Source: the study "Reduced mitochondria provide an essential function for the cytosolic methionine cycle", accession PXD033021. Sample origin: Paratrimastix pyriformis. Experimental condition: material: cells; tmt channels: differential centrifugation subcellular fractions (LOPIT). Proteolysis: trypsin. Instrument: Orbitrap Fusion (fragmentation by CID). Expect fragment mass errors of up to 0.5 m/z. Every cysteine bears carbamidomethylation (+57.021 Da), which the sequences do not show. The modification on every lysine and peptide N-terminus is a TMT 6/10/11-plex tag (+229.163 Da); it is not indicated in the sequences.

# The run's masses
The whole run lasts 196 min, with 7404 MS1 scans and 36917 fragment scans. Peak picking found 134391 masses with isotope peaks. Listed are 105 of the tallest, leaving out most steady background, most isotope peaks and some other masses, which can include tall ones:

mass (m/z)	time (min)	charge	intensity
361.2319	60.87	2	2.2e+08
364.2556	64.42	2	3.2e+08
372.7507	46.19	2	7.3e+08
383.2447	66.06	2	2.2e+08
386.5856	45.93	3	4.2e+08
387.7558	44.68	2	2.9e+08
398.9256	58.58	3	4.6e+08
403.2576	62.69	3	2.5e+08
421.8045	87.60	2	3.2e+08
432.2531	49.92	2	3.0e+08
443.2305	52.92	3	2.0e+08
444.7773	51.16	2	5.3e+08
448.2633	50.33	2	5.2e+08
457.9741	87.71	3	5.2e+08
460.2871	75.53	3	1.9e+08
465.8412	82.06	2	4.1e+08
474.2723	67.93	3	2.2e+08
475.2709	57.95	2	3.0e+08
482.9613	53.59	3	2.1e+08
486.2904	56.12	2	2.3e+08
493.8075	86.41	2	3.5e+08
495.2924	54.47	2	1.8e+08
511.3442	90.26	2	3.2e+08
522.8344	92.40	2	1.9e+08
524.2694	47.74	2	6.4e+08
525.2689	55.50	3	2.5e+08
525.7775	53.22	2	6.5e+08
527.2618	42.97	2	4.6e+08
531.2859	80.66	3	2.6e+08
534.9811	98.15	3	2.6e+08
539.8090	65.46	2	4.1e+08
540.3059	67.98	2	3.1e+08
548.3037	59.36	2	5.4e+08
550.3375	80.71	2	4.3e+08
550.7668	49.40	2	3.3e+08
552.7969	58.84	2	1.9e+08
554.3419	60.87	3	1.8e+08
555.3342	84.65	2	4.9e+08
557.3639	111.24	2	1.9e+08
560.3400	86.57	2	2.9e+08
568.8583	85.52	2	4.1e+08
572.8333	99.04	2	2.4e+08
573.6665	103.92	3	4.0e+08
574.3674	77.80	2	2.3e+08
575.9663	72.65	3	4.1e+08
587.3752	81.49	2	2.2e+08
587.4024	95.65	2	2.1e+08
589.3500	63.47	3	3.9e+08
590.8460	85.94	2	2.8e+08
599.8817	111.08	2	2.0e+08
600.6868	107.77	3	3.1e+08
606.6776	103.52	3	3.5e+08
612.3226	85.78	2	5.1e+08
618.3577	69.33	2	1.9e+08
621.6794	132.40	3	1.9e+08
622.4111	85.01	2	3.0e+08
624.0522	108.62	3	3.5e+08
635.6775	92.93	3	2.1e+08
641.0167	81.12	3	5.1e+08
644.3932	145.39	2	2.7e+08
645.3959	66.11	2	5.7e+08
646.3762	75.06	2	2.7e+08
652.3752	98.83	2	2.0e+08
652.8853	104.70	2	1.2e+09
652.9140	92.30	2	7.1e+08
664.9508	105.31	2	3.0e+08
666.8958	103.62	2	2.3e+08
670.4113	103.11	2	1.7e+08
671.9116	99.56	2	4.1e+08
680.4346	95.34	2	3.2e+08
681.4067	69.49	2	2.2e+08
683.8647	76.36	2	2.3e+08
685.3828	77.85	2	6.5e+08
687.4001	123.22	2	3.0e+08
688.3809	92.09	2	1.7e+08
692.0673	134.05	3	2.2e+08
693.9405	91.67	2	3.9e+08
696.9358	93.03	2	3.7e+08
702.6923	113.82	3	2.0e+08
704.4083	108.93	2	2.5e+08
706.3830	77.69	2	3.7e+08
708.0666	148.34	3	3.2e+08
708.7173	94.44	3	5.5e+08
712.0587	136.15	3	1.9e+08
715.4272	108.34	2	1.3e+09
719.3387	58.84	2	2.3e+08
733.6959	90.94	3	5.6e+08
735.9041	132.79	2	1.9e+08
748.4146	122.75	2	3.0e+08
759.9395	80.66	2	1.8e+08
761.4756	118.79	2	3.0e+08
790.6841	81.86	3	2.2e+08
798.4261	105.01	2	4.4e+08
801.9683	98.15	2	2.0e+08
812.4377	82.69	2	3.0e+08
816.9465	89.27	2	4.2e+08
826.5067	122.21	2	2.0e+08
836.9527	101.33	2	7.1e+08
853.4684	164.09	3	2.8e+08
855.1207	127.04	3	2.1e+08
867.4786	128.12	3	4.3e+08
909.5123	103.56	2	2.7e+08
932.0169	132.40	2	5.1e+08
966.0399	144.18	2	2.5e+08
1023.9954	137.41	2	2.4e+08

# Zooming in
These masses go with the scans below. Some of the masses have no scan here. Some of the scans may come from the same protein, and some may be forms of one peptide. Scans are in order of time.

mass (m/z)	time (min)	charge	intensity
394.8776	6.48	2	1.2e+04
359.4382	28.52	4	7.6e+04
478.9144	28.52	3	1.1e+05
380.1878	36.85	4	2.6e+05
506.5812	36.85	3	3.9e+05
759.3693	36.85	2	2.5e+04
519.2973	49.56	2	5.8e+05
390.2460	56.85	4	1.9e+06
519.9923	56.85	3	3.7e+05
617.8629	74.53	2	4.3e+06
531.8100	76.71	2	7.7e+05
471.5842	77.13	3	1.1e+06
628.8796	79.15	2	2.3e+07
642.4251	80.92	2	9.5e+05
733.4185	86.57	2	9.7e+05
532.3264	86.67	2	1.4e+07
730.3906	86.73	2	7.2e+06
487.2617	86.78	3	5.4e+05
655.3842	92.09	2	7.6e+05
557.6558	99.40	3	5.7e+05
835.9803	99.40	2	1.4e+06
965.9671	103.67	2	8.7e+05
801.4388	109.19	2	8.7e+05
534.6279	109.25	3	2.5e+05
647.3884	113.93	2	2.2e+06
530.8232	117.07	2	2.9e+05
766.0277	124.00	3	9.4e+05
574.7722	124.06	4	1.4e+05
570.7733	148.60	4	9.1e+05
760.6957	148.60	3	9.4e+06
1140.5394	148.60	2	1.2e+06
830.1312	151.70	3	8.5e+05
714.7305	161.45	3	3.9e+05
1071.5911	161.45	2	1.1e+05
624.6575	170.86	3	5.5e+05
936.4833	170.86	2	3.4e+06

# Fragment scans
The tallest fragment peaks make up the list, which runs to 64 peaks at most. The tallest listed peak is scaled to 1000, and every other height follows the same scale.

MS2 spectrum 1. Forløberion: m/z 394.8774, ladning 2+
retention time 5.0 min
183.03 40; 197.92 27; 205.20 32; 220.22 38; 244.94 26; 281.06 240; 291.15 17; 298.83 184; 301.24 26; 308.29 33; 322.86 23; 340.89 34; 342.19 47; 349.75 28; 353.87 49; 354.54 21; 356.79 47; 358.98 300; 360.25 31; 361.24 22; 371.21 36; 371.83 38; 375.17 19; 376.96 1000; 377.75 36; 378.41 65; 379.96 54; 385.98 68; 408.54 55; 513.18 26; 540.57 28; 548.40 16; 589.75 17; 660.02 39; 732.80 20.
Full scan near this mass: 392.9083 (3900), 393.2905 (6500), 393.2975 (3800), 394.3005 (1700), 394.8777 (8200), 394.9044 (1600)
Marked peaks: no assignments
Candidate sequences: no reliable match

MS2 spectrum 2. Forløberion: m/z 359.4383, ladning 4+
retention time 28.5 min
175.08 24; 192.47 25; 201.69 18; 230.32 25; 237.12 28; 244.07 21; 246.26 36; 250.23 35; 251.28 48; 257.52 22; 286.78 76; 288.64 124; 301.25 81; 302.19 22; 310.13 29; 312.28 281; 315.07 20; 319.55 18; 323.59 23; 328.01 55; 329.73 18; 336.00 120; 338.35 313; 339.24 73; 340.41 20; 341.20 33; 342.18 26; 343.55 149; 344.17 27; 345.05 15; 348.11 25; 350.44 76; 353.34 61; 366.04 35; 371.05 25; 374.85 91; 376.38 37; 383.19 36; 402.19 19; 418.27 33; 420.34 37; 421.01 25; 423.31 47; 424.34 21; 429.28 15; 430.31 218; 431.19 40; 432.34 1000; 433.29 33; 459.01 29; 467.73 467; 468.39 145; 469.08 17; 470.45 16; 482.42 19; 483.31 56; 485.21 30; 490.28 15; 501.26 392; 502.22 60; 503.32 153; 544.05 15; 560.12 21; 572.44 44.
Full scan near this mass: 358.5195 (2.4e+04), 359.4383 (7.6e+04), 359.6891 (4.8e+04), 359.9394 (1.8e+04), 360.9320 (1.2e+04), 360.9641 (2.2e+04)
Marked peaks: y1 (175.08), y2 (246.26), y3 (383.19), y6 2+ (374.85), y7 2+ (432.34), y7 3+ (288.64), y8 2+ (467.73), y8 3+ (312.28), y9 2+ (503.32), b1 (301.25), b2 (430.31), b3 (501.26), b4 (572.44), b2 13C (431.19), b3 13C (502.22)
Candidate sequences:
* AEAADEHVHAR, probability 0.98
Protein: Ferritin (PAPYR_2991, A0ABQ8UNK0)

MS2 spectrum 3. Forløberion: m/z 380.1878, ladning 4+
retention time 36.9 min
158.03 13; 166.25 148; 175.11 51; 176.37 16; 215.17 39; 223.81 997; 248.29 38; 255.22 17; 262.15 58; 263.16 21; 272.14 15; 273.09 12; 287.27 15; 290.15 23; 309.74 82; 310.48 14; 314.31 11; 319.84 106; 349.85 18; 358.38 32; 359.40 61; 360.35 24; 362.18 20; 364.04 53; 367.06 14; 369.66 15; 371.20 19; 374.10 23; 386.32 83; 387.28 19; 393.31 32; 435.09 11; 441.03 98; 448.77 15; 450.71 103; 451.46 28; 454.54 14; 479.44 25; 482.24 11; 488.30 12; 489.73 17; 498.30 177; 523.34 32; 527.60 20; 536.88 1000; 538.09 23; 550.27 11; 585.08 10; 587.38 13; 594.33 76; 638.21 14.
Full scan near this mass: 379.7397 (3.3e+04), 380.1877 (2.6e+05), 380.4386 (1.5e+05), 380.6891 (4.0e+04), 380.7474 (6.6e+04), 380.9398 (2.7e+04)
Marked peaks: y1 (175.11), y2 2+ (166.25), y3 2+ (223.81), y5 2+ (309.74), y7 2+ (441.03), y8 2+ (498.30), b2 (386.32), b3 (523.34), b3 2+ (262.15), b4 2+ (319.84), b5 2+ (393.31), b6 2+ (450.71), b7 2+ (479.44), b8 2+ (536.88), b9 2+ (594.33), b2 13C (387.28)
Candidate sequences:
* GVHDFDGDDRR, probability 0.99
Protein: Splicing factor U2af 38 kDa subunit (PAPYR_10114, A0ABQ8UDX5)

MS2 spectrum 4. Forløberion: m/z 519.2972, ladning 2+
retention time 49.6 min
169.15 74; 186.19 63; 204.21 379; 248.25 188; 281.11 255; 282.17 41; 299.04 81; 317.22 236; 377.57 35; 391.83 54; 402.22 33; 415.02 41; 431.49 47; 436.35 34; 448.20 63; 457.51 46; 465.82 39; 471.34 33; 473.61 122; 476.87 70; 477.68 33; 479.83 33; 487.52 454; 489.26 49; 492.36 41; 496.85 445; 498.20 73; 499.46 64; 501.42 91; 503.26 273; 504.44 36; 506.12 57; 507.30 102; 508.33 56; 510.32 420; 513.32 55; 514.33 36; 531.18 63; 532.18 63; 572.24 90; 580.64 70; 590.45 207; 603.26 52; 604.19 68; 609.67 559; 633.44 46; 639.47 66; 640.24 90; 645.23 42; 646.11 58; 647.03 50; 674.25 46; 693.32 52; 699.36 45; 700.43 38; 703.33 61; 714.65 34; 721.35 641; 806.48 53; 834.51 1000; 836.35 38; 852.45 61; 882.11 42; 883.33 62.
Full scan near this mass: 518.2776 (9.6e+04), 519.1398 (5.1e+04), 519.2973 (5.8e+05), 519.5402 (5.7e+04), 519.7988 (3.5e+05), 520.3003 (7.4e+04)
Marked peaks: no assignments
Candidate sequences: unassigned

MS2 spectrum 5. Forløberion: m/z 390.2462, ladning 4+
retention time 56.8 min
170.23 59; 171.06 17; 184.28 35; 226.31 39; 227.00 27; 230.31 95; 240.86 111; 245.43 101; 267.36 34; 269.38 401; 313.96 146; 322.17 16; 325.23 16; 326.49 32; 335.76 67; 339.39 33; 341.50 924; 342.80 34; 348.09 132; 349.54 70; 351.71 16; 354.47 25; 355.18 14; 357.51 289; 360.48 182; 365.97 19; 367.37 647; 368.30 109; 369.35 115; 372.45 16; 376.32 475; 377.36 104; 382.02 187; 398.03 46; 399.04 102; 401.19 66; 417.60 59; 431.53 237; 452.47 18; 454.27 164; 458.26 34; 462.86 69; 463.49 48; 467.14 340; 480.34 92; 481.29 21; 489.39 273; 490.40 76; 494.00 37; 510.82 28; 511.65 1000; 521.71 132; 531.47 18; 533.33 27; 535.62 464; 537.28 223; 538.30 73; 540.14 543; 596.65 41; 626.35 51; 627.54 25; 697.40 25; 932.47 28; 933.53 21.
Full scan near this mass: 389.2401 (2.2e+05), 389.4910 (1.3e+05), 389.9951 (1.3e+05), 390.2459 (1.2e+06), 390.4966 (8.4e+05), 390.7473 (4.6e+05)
Marked peaks: y1 (376.32), y2 (489.39), y2 2+ (245.43), y3 (626.35), y3 2+ (313.96), y4 (697.40), y5 2+ (399.04), y6 2+ (462.86), y7 2+ (511.65), y7 3+ (341.50), y8 2+ (540.14), y8 3+ (360.48), y9 2+ (596.65), b1 (367.37), b1 2+ (184.28), b2 (480.34), b2 2+ (240.86), b3 (537.28), b3 2+ (269.38), b5 2+ (382.02), b6 2+ (431.53), b7 (932.47), b7 2+ (467.14), b8 2+ (535.62), b8 3+ (357.51), a1 (339.39), b1 13C (368.30), y1 13C (377.36), b2 13C (481.29), y2 13C (490.40), b3 13C (538.30), y3 13C (627.54), b7 13C (933.53)
Candidate sequences:
* HLGPQVAHIK, probability 0.99
Protein: Cell division cycle protein 123 (PAPYR_4889, A0ABQ8UIP7)

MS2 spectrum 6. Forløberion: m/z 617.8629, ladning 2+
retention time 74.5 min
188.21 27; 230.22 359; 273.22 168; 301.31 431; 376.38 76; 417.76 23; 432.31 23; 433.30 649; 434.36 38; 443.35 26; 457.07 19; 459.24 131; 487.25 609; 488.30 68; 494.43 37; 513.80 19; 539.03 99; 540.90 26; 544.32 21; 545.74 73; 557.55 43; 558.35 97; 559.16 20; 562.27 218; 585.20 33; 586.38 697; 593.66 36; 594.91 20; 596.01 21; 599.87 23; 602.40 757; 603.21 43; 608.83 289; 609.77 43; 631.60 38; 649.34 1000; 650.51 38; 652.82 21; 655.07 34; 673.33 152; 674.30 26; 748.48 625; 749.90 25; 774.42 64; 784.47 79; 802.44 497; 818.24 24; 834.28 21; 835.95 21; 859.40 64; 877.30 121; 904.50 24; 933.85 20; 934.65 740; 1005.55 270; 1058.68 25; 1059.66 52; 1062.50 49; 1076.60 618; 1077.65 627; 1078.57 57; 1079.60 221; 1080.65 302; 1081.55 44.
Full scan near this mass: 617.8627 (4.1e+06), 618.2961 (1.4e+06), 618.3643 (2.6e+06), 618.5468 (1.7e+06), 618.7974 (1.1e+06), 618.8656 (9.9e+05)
Marked peaks: y1 (376.38), y2 (433.30), y3 (562.27), y4 (649.34), y5 (748.48), y6 (934.65), b1 (301.31), b2 (487.25), b3 (586.38), b4 (673.33), b5 (802.44), b6 (859.40), y3-H2O (544.32), b5-H2O (784.47), a1 (273.22), a2 (459.24), a3 (558.35), a5 (774.42), precursor-H2O 2+ (608.83), y2 13C (434.36), b2 13C (488.30), y4 13C (650.51), b4 13C (674.30)
Candidate sequences:
* AWVSEGK, probability 0.99
Protein: Cell division cycle protein 123 (PAPYR_4889, A0ABQ8UIP7)

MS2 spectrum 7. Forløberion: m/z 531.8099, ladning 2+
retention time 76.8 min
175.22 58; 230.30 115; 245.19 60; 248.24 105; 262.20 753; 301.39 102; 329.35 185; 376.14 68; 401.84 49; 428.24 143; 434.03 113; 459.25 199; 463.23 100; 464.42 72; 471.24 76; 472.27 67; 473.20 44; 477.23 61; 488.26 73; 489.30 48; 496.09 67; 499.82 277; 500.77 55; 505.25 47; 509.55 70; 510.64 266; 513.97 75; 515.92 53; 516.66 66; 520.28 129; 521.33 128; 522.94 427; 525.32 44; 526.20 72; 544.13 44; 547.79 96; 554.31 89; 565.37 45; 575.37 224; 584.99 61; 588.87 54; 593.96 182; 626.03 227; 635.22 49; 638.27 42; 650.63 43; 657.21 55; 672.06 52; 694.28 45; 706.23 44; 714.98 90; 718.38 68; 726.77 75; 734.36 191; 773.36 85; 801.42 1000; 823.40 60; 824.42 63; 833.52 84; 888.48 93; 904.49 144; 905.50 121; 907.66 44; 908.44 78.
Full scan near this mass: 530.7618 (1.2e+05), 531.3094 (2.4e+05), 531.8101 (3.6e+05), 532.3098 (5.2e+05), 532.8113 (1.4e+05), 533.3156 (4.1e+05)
Marked peaks: y1 (175.22), y2 (262.20), y4 (488.26), y5 (635.22), y6 (734.36), b1 (329.35), b2 (428.24), b3 (575.37), b5 (801.42), b6 (888.48), y4-NH3 (471.24), precursor-H2O 2+ (522.94)
Candidate sequences:
* VVFPESR, probability 0.98
Protein: Uncharacterized protein (PAPYR_5406, A0ABQ8UI14)

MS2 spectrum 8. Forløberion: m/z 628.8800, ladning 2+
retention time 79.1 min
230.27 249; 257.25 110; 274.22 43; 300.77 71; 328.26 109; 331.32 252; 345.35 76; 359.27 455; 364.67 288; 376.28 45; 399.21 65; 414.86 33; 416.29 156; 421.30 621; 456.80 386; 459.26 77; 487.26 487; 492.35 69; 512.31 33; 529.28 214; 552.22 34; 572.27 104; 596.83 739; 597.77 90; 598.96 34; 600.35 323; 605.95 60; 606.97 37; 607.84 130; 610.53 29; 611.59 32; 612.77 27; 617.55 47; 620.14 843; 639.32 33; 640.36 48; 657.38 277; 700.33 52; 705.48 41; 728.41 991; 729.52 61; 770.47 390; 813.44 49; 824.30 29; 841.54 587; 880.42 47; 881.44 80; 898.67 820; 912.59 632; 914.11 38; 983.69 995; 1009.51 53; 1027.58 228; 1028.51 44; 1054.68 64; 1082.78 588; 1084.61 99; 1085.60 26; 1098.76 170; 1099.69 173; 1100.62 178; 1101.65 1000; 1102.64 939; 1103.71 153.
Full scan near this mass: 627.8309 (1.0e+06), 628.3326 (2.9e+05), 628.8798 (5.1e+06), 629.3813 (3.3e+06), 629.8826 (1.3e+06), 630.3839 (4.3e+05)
Marked peaks: y2 (274.22), y3 (345.35), y4 (416.29), y5 (529.28), y6 (657.38), y7 (770.47), y8 (898.67), b1 (359.27), b2 (487.26), b3 (600.35), b4 (728.41), b5 (841.54), b6 (912.59), b7 (983.69), b8 (1082.78), y2-NH3 (257.25), y3-NH3 (328.26), y4-NH3 (399.21), y5-NH3 (512.31), y6-NH3 (640.36), a1 (331.32), a2 (459.26), a3 (572.27), a8 (1054.68), precursor-H2O 2+ (620.14), b4 13C (729.52)
Candidate sequences:
* EQLQLAAVR, probability 0.99
Protein: Eukaryotic translation initiation factor 3 subunit L (PAPYR_6321, A0ABQ8UFM6)

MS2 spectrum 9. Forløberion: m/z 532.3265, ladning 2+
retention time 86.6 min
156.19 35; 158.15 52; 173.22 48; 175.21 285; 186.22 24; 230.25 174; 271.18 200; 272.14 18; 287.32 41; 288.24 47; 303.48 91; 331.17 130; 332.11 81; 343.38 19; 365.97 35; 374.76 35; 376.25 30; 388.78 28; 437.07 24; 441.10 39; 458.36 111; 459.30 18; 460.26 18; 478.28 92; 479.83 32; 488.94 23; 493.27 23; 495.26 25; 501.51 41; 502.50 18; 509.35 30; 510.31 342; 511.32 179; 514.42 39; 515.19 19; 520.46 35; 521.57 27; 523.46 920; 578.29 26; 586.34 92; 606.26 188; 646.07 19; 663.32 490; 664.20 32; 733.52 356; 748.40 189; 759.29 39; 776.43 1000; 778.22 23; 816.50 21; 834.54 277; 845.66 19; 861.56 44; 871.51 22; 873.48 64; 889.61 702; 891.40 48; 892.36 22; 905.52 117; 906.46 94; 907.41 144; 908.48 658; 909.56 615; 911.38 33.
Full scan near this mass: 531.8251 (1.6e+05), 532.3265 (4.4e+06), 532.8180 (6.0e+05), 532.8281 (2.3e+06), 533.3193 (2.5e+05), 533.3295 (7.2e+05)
Marked peaks: y1 (175.21), y2 (288.24), y4 (458.36), y5 (586.34), y6 (733.52), b1 (331.17), b2 (478.28), b3 (606.26), b4 (663.32), b5 (776.43), b6 (889.61), y1-NH3 (158.15), y2-NH3 (271.18), b2-H2O (460.26), b6-H2O (871.51), a3 (578.29), a5 (748.40), a6 (861.56), precursor-H2O 2+ (523.46), y4 13C (459.30), b4 13C (664.20)
Candidate sequences:
* TFQGILR, probability 0.99
Protein: Eukaryotic translation initiation factor 3 subunit L (PAPYR_6321, A0ABQ8UFM6)

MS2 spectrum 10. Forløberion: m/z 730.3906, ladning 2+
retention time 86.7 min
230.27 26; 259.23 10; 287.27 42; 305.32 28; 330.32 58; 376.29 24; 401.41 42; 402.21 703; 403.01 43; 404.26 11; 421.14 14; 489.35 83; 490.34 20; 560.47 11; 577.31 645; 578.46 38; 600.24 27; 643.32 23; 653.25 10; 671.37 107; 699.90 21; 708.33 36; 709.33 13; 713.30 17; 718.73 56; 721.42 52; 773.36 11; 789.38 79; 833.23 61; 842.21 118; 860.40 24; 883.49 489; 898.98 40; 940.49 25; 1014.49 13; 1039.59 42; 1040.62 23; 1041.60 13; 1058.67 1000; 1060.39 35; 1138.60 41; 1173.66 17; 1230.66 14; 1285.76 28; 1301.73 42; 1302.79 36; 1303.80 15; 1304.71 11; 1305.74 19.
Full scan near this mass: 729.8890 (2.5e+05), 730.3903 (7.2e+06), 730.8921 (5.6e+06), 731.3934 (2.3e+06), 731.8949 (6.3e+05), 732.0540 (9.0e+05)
Marked peaks: y5 (577.31), y7 (789.38), y8 (860.40), y10 (1058.67), b1 (287.27), b2 (402.21), b4 (600.24), b5 (671.37), b7 (883.49), b8 (940.49), b9 (1039.59), b10 (1138.60), b11 (1285.76), y2-NH3 (305.32), a1 (259.23), a5 (643.32), precursor-H2O 2+ (721.42), b2 13C (403.01), y5 13C (578.46)
Candidate sequences:
* GDPTAPDGVVFR, probability 0.99
Protein: Cell division cycle protein 123 (PAPYR_4889, A0ABQ8UIP7)

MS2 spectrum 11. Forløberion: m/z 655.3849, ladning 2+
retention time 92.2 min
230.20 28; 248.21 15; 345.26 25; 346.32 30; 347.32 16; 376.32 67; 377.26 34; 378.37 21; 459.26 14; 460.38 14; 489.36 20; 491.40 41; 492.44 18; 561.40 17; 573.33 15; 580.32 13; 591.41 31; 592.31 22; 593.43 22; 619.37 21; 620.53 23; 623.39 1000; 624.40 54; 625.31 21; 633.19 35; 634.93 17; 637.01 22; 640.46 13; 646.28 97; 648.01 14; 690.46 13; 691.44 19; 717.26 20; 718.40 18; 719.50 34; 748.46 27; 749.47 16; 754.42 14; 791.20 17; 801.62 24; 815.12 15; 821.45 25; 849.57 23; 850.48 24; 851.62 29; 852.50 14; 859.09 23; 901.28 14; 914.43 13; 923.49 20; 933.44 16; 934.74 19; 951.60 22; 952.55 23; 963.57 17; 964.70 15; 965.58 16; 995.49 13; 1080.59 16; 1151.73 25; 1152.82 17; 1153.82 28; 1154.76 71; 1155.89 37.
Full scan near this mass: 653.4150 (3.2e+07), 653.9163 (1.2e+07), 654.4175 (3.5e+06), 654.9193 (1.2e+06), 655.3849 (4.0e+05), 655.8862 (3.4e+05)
Marked peaks: y1 (376.32), y3 (620.53), y4 2+ (346.32), y6 (951.60), b3 (619.37), b5 (821.45), a3 (591.41), precursor-H2O 2+ (646.28)
Candidate sequences:
* EM(+15.99)LAMLK, probability 0.90
Protein: Eukaryotic translation initiation factor 3 subunit L (PAPYR_6321, A0ABQ8UFM6)

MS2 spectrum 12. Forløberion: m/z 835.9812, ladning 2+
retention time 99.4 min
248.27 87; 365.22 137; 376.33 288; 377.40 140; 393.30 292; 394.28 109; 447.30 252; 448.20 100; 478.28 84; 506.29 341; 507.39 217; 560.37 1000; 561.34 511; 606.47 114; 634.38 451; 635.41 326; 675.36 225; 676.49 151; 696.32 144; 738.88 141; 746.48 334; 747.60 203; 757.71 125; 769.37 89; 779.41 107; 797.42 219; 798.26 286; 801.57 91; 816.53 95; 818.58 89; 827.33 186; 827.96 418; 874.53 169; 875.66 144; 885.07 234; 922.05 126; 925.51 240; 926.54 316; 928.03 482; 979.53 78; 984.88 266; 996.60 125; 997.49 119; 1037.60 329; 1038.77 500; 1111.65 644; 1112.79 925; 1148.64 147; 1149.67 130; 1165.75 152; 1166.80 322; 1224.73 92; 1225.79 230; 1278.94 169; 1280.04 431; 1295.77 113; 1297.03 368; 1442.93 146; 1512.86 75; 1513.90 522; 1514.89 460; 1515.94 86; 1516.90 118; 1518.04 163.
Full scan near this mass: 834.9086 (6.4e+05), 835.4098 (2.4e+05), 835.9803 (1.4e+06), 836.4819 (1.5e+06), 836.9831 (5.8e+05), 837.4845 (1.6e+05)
Marked peaks: y1 (376.33), y2 (447.30), y3 (560.37), y4 (675.36), y5 (746.48), y6 (874.53), y7 (1037.60), y8 (1165.75), b1 (393.30), b2 (506.29), b3 (634.38), b4 (797.42), b5 (925.51), b6 (996.60), b7 (1111.65), b8 (1224.73), b9 (1295.77), y8-NH3 (1148.64), b4-H2O (779.41), b6-NH3 (979.53), a1 (365.22), a2 (478.28), a3 (606.47), a4 (769.37), precursor-NH3 2+ (827.96), b1 13C (394.28), y2 13C (448.20), y5 13C (747.60), y8-NH3 13C (1149.67)
Candidate sequences:
* YLQYQADLAK, probability 0.99
Protein: Multidrug resistance-associated protein (PAPYR_4685, A0ABQ8ULP3)

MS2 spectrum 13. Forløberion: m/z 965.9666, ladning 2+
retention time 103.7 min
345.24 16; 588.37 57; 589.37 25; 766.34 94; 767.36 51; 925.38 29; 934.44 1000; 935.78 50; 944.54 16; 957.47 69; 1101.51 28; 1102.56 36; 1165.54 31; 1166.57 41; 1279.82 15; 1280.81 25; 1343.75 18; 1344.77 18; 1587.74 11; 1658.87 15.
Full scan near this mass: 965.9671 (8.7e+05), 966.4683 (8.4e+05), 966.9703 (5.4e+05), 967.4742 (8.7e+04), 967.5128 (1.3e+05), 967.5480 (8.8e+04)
Marked peaks: y6 (766.34), y11 (1343.75), b1 (345.24), b3 (588.37), b8 (1165.54), b3 13C (589.37), y6 13C (767.36), y11 13C (1344.77)
Candidate sequences:
* DQDM(+15.99)TTLDSLYEVR, probability 0.60
Protein: Eukaryotic translation initiation factor 3 subunit L (PAPYR_6321, A0ABQ8UFM6), if the peptide is right

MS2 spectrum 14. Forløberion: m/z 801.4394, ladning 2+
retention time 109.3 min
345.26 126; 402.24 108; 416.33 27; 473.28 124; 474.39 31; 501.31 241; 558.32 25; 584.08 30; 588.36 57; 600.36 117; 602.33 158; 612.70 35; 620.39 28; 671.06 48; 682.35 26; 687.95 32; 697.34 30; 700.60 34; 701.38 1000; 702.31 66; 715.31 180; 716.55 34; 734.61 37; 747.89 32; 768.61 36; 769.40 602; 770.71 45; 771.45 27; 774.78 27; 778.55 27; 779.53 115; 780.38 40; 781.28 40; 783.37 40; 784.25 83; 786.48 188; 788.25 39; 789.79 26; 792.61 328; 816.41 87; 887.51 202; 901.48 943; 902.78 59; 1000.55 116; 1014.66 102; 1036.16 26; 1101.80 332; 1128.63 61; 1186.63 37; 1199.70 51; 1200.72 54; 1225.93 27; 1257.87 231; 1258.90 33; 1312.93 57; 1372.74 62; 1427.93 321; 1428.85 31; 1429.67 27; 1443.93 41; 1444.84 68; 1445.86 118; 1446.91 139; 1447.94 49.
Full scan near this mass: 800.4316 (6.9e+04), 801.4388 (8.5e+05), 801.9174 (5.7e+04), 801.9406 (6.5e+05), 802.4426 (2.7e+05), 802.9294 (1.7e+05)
Marked peaks: y5 (588.36), y6 (701.38), y7 (816.41), y8 (887.51), y9 (1000.55), y10 (1101.80), y11 (1200.72), y12 (1257.87), b1 (345.26), b2 (402.24), b3 (501.31), b4 (602.33), b5 (715.31), b6 (786.48), b7 (901.48), b8 (1014.66), b9 (1128.63), b10 (1199.70), b12 (1427.93), b5-H2O (697.34), b6-H2O (768.61), a3 (473.28), precursor-H2O 2+ (792.61), y6 13C (702.31), y12 13C (1258.90), b12 13C (1428.85)
Candidate sequences:
* DGVTLADINAIDR, probability 0.99
Protein: Serine/threonine-protein phosphatase (PAPYR_3563, A0ABQ8US54)

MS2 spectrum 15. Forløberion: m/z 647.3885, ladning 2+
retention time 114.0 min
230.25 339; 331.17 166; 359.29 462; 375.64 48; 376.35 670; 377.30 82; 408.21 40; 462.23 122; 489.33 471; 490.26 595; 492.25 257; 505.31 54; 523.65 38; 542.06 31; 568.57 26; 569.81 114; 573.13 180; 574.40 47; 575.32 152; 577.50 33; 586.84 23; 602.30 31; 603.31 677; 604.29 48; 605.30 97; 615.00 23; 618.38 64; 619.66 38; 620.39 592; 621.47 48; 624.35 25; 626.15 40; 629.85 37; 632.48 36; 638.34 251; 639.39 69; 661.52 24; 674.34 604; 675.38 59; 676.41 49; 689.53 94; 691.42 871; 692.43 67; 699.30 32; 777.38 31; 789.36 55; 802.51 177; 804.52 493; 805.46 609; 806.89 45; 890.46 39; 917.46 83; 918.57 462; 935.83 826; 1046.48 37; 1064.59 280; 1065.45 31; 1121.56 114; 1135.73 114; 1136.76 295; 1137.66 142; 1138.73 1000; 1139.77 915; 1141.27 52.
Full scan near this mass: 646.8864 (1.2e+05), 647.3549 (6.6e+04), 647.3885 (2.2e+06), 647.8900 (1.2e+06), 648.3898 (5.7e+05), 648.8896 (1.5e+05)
Compared with scan 11, this peptide measures about 15.99 Da lighter. Shared peaks include that scan's y1 and y3. Moved by the same mass: scan 11's b3 to 603.31, b5 to 805.46.
Marked peaks: y1 (376.35), y2 (489.33), y3 (620.39), y4 (691.42), y5 (804.52), b1 (359.29), b2 (490.26), b3 (603.31), b4 (674.34), b5 (805.46), b6 (918.57), y3-H2O (602.30), a1 (331.17), a2 (462.23), a3 (575.32), a5 (777.38), a6 (890.46), precursor-H2O 2+ (638.34), y1 13C (377.30), b3 13C (604.29), y3 13C (621.47), b4 13C (675.38), y4 13C (692.43)
Candidate sequences:
* EMLAMLK, probability 0.99
Protein: Eukaryotic translation initiation factor 3 subunit L (PAPYR_6321, A0ABQ8UFM6)

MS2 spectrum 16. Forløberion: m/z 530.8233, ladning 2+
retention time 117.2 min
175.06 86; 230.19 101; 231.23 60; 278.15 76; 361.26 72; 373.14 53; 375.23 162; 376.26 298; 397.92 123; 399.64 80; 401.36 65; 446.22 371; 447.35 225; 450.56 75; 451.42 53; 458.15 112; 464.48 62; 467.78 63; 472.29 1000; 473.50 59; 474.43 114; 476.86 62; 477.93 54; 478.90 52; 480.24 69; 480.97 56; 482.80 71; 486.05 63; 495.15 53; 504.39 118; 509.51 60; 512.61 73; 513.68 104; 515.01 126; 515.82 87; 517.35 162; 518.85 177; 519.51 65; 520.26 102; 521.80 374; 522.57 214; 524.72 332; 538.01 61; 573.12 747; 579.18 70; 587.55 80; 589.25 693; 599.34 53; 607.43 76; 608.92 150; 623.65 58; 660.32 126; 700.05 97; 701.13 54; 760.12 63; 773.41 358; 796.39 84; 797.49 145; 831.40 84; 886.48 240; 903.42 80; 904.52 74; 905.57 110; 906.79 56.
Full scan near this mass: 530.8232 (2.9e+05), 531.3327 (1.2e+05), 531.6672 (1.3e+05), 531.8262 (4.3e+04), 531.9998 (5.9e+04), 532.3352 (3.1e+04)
Marked peaks: y1 (175.06), y3 (401.36), y4 (472.29), b1 (361.26), b3 (589.25), b4 (660.32), b5 (773.41), b6 (886.48), a2 (446.22), precursor-H2O 2+ (521.80)
Candidate sequences:
* MLDALLR, probability 0.85
Protein: Mrna cleavage factor complex component (PAPYR_10372, A0ABQ8U642)

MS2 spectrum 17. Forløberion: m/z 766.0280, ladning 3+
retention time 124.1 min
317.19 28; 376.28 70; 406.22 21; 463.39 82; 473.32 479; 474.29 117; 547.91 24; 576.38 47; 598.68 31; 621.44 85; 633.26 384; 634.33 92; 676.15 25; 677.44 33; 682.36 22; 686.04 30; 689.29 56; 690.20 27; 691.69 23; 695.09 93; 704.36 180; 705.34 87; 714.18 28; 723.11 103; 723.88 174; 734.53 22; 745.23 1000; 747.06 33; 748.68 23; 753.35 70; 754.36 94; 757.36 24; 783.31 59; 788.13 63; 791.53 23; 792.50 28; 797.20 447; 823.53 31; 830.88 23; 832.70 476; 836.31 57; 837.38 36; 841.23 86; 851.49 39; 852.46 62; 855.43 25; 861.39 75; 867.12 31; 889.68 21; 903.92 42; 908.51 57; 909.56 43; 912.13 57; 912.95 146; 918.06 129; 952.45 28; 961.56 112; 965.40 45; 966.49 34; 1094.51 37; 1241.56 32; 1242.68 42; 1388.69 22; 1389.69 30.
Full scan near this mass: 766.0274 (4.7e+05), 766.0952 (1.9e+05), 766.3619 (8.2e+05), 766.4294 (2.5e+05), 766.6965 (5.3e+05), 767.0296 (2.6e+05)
Marked peaks: y1 (376.28), y2 (473.32), y3 (633.26), y3 2+ (317.19), y4 (704.36), y5 (851.49), y6 (908.51), b5 (689.29), b6 (836.31), b7 (965.40), b8 (1094.51), b8 2+ (547.91), b9 (1241.56), b9 2+ (621.44), b10 (1388.69), b10 2+ (695.09), b11 2+ (723.11), b12 2+ (797.20), b13 2+ (832.70), y2 13C (474.29), y3 13C (634.33), b5 13C (690.20), y4 13C (705.34), b6 13C (837.38), b7 13C (966.49)
Candidate sequences:
* GDESAFEEM(+15.99)FGFACPK, probability 0.99
Protein: Eukaryotic translation initiation factor 3 subunit L (PAPYR_6321, A0ABQ8UFM6)

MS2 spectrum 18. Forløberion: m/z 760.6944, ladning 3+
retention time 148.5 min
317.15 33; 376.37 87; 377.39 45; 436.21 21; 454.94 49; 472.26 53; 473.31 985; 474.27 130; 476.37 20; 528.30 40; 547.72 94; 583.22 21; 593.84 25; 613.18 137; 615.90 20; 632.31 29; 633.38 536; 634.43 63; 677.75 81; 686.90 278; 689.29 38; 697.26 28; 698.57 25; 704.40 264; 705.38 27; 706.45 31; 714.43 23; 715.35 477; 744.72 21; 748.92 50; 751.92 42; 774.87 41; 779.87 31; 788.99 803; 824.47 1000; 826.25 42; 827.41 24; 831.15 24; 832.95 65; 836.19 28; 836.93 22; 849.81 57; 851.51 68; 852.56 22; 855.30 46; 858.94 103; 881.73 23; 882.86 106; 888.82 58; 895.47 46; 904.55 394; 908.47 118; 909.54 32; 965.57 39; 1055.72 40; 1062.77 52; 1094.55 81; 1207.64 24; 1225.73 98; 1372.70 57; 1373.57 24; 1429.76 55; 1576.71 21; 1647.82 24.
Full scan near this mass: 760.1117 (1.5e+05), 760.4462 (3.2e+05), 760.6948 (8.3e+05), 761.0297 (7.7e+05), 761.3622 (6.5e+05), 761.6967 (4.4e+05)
Relative to scan 17, this peptide measures about 16.00 Da lighter. The peaks in common include scan 17's b8, b8 2+, y1, y2, y3, y4, y5 and y6. Shifted by that mass, divided by the ion's charge: scan 17's b9 to 1225.73, b9 2+ to 613.18, b10 to 1372.70, b10 2+ to 686.90, b11 2+ to 715.35.
Marked peaks: y1 (376.37), y2 (473.31), y3 (633.38), y4 (704.40), y5 (851.51), y6 (908.47), y6 2+ (454.94), y7 (1055.72), y7 2+ (528.30), y8 2+ (593.84), b5 (689.29), b7 (965.57), b8 (1094.55), b8 2+ (547.72), b9 (1225.73), b9 2+ (613.18), b10 (1372.70), b10 2+ (686.90), b11 (1429.76), b11 2+ (715.35), b12 (1576.71), b12 2+ (788.99), b13 (1647.82), b13 2+ (824.47), b14 2+ (904.55), b9-H2O (1207.64), b10-H2O 2+ (677.75), b11-H2O 2+ (706.45), b12-H2O 2+ (779.87), b14-H2O 2+ (895.47), y2 13C (474.27), y3 13C (634.43), y4 13C (705.38), y5 13C (852.56), y6 13C (909.54), b10 13C (1373.57)
Candidate sequences:
* GDESAFEEMFGFACPK, probability 0.99
Protein: Eukaryotic translation initiation factor 3 subunit L (PAPYR_6321, A0ABQ8UFM6)

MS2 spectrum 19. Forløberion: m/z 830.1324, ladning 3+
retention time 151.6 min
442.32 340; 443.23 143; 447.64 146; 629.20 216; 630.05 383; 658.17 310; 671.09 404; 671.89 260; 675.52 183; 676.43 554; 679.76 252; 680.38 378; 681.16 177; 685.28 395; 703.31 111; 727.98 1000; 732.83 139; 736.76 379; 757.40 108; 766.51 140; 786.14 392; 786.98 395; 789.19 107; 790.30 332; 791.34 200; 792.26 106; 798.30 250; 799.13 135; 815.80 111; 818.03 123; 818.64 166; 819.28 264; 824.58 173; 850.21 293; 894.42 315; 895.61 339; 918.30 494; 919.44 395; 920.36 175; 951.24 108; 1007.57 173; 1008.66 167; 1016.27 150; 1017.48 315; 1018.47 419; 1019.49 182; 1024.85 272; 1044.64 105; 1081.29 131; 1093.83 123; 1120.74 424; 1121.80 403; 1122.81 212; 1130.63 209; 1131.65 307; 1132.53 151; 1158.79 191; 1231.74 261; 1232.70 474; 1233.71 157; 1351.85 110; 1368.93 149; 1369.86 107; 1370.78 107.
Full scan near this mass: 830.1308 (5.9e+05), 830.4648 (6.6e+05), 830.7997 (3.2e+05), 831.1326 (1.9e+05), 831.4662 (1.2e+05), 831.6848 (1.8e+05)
Marked peaks: y5 (703.31), y6 (790.30), y7 (918.30), y8 (1017.48), y9 (1130.63), y10 (1231.74), b2 (442.32), b6 (894.42), b7 (1007.57), b8 (1120.74), b9 2+ (629.20), b10 2+ (680.38), b11 2+ (736.76), b12 2+ (786.14), b13 2+ (850.21), b10-H2O 2+ (671.09), y11 2+ or y5-H2O (685.28), y6 13C (791.34)
Candidate sequences:
* VIPPEELLHTLVQSNWVER, probability 0.99
Protein: Cell division cycle protein 123 (PAPYR_4889, A0ABQ8UIP7)

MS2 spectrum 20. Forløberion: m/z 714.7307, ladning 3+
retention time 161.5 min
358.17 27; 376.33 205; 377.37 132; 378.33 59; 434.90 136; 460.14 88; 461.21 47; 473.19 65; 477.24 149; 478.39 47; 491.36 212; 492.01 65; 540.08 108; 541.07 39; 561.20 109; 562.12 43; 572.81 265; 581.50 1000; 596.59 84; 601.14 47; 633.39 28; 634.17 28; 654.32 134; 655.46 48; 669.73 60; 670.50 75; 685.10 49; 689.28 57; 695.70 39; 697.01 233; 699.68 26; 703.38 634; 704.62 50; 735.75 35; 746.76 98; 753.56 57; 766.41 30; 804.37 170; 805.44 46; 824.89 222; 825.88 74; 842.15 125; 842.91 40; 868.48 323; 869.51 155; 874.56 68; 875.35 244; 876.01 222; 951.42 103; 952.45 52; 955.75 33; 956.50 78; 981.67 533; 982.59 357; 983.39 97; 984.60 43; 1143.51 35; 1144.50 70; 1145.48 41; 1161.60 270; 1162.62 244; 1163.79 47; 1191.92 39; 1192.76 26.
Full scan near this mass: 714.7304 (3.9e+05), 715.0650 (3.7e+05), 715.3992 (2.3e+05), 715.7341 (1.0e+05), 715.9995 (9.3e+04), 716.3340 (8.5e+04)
Marked peaks: y4 (460.14), y5 (561.20), y6 (689.28), y7 (804.37), y8 (951.42), y10 (1161.60), y10 2+ (581.50), b4 (654.32), b5 (753.56), b6 (868.48), b6 2+ (434.90), b7 (981.67), b7 2+ (491.36), b8 2+ (540.08), b9 (1191.92), b9 2+ (596.59), b13 2+ (842.15), y5 13C (562.12), b4 13C (655.46), y7 13C (805.44), b6 13C (869.51), y8 13C (952.45), b7 13C (982.59), y10 13C (1162.62), b9 13C (1192.76)
Candidate sequences:
* LPTLVDIPLFDQTNNGR, probability 0.99
Protein: Serine/threonine-protein phosphatase (PAPYR_3563, A0ABQ8US54)

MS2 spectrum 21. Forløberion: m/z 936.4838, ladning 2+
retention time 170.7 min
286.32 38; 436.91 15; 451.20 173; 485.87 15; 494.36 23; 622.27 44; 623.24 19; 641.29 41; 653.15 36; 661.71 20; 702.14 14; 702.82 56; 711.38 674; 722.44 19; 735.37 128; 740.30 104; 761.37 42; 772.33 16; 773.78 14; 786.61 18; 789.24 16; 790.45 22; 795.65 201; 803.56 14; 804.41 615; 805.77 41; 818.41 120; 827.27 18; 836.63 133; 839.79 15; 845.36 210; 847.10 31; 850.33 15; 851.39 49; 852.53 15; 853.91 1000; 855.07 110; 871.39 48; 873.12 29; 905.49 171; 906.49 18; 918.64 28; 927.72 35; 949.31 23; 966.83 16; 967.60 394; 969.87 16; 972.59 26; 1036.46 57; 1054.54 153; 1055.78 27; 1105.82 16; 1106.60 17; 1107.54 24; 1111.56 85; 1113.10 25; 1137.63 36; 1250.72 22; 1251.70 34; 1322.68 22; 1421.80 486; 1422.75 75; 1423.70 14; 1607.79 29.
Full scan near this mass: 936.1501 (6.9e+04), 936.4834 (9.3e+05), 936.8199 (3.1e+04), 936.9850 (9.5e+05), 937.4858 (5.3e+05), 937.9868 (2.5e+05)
Marked peaks: y3 (451.20), y6 (761.37), y8 (905.49), y10 (1137.63), y11 (1250.72), b2 (494.36), b3 (622.27), b4 (735.37), b5 (836.63), b6 (967.60), b7 (1054.54), b8 (1111.56), b10 (1322.68), b11 (1421.80), b12 (1607.79), y7 or b5-H2O (818.41), b3 13C (623.24), y8 13C (906.49), b11 13C (1422.75)
Candidate sequences:
* TYQLTMSGPNVWVF, probability 0.99
Protein: Uncharacterized protein (PAPYR_5406, A0ABQ8UI14)

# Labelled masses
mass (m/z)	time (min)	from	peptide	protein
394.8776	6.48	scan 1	unassigned	-
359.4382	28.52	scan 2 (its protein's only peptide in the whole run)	AEAADEHVHAR	Ferritin (A0ABQ8UNK0) (rests on one peptide)
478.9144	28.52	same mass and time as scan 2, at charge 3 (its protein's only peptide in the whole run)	AEAADEHVHAR	Ferritin (A0ABQ8UNK0) (rests on one peptide)
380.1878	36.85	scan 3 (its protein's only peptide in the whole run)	GVHDFDGDDRR	Splicing factor U2af 38 kDa subunit (A0ABQ8UDX5) (rests on one peptide)
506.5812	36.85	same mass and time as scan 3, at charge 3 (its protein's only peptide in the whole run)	GVHDFDGDDRR	Splicing factor U2af 38 kDa subunit (A0ABQ8UDX5) (rests on one peptide)
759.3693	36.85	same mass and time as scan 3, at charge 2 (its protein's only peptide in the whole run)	GVHDFDGDDRR	Splicing factor U2af 38 kDa subunit (A0ABQ8UDX5) (rests on one peptide)
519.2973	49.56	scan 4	unassigned	-
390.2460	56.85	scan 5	HLGPQVAHIK	Cell division cycle protein 123 (A0ABQ8UIP7)
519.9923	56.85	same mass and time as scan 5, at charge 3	HLGPQVAHIK	Cell division cycle protein 123 (A0ABQ8UIP7)
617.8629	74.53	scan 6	AWVSEGK	Cell division cycle protein 123 (A0ABQ8UIP7)
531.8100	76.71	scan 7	VVFPESR	Uncharacterized protein (A0ABQ8UI14)
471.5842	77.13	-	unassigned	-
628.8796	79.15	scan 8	EQLQLAAVR	Eukaryotic translation initiation factor 3 subunit L (A0ABQ8UFM6)
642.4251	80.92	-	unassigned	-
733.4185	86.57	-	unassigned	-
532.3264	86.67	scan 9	TFQGILR	Eukaryotic translation initiation factor 3 subunit L (A0ABQ8UFM6)
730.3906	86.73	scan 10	GDPTAPDGVVFR	Cell division cycle protein 123 (A0ABQ8UIP7)
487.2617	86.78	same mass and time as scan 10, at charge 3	GDPTAPDGVVFR	Cell division cycle protein 123 (A0ABQ8UIP7)
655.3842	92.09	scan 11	EM(+15.99)LAMLK	Eukaryotic translation initiation factor 3 subunit L (A0ABQ8UFM6)
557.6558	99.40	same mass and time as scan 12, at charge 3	YLQYQADLAK	Multidrug resistance-associated protein (A0ABQ8ULP3)
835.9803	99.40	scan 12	YLQYQADLAK	Multidrug resistance-associated protein (A0ABQ8ULP3)
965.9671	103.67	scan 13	DQDM(+15.99)TTLDSLYEVR (uncertain)	Eukaryotic translation initiation factor 3 subunit L (A0ABQ8UFM6), if the peptide is right
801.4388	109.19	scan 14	DGVTLADINAIDR	Serine/threonine-protein phosphatase (A0ABQ8US54)
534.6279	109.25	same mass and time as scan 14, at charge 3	DGVTLADINAIDR	Serine/threonine-protein phosphatase (A0ABQ8US54)
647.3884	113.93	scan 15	EMLAMLK	Eukaryotic translation initiation factor 3 subunit L (A0ABQ8UFM6)
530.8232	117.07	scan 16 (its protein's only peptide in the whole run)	MLDALLR	Mrna cleavage factor complex component (A0ABQ8U642) (rests on one peptide)
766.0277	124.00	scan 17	GDESAFEEM(+15.99)FGFACPK	Eukaryotic translation initiation factor 3 subunit L (A0ABQ8UFM6)
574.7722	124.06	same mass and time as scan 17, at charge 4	GDESAFEEM(+15.99)FGFACPK	Eukaryotic translation initiation factor 3 subunit L (A0ABQ8UFM6)
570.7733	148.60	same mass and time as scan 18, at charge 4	GDESAFEEMFGFACPK	Eukaryotic translation initiation factor 3 subunit L (A0ABQ8UFM6)
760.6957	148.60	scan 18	GDESAFEEMFGFACPK	Eukaryotic translation initiation factor 3 subunit L (A0ABQ8UFM6)
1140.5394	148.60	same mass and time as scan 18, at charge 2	GDESAFEEMFGFACPK	Eukaryotic translation initiation factor 3 subunit L (A0ABQ8UFM6)
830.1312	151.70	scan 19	VIPPEELLHTLVQSNWVER	Cell division cycle protein 123 (A0ABQ8UIP7)
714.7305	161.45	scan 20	LPTLVDIPLFDQTNNGR	Serine/threonine-protein phosphatase (A0ABQ8US54)
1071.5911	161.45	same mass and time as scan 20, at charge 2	LPTLVDIPLFDQTNNGR	Serine/threonine-protein phosphatase (A0ABQ8US54)
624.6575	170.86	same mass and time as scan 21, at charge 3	TYQLTMSGPNVWVF	Uncharacterized protein (A0ABQ8UI14)
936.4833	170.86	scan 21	TYQLTMSGPNVWVF	Uncharacterized protein (A0ABQ8UI14)

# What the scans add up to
- Scans 5, 6, 10 and 19: 4 peptides of Cell division cycle protein 123 (PAPYR_4889, A0ABQ8UIP7). These scans cover residues 196-202, 217-226, 290-301 and 319-337 of its 401 residues.
- Scans 7 and 21: 2 peptides of Uncharacterized protein (PAPYR_5406, A0ABQ8UI14). These scans cover residues 236-242 and 287-300 of its 403 residues.
- Scans 8, 9, 11, 15, 17 and 18: 4 peptides of Eukaryotic translation initiation factor 3 subunit L (PAPYR_6321, A0ABQ8UFM6). These scans cover residues 284-290, 348-363, 397-405 and 432-438 of its 535 residues. Scan 13 may belong here too.
- Scans 14 and 20: 2 peptides of Serine/threonine-protein phosphatase (PAPYR_3563, A0ABQ8US54). These scans cover residues 254-270 and 406-418 of its 550 residues.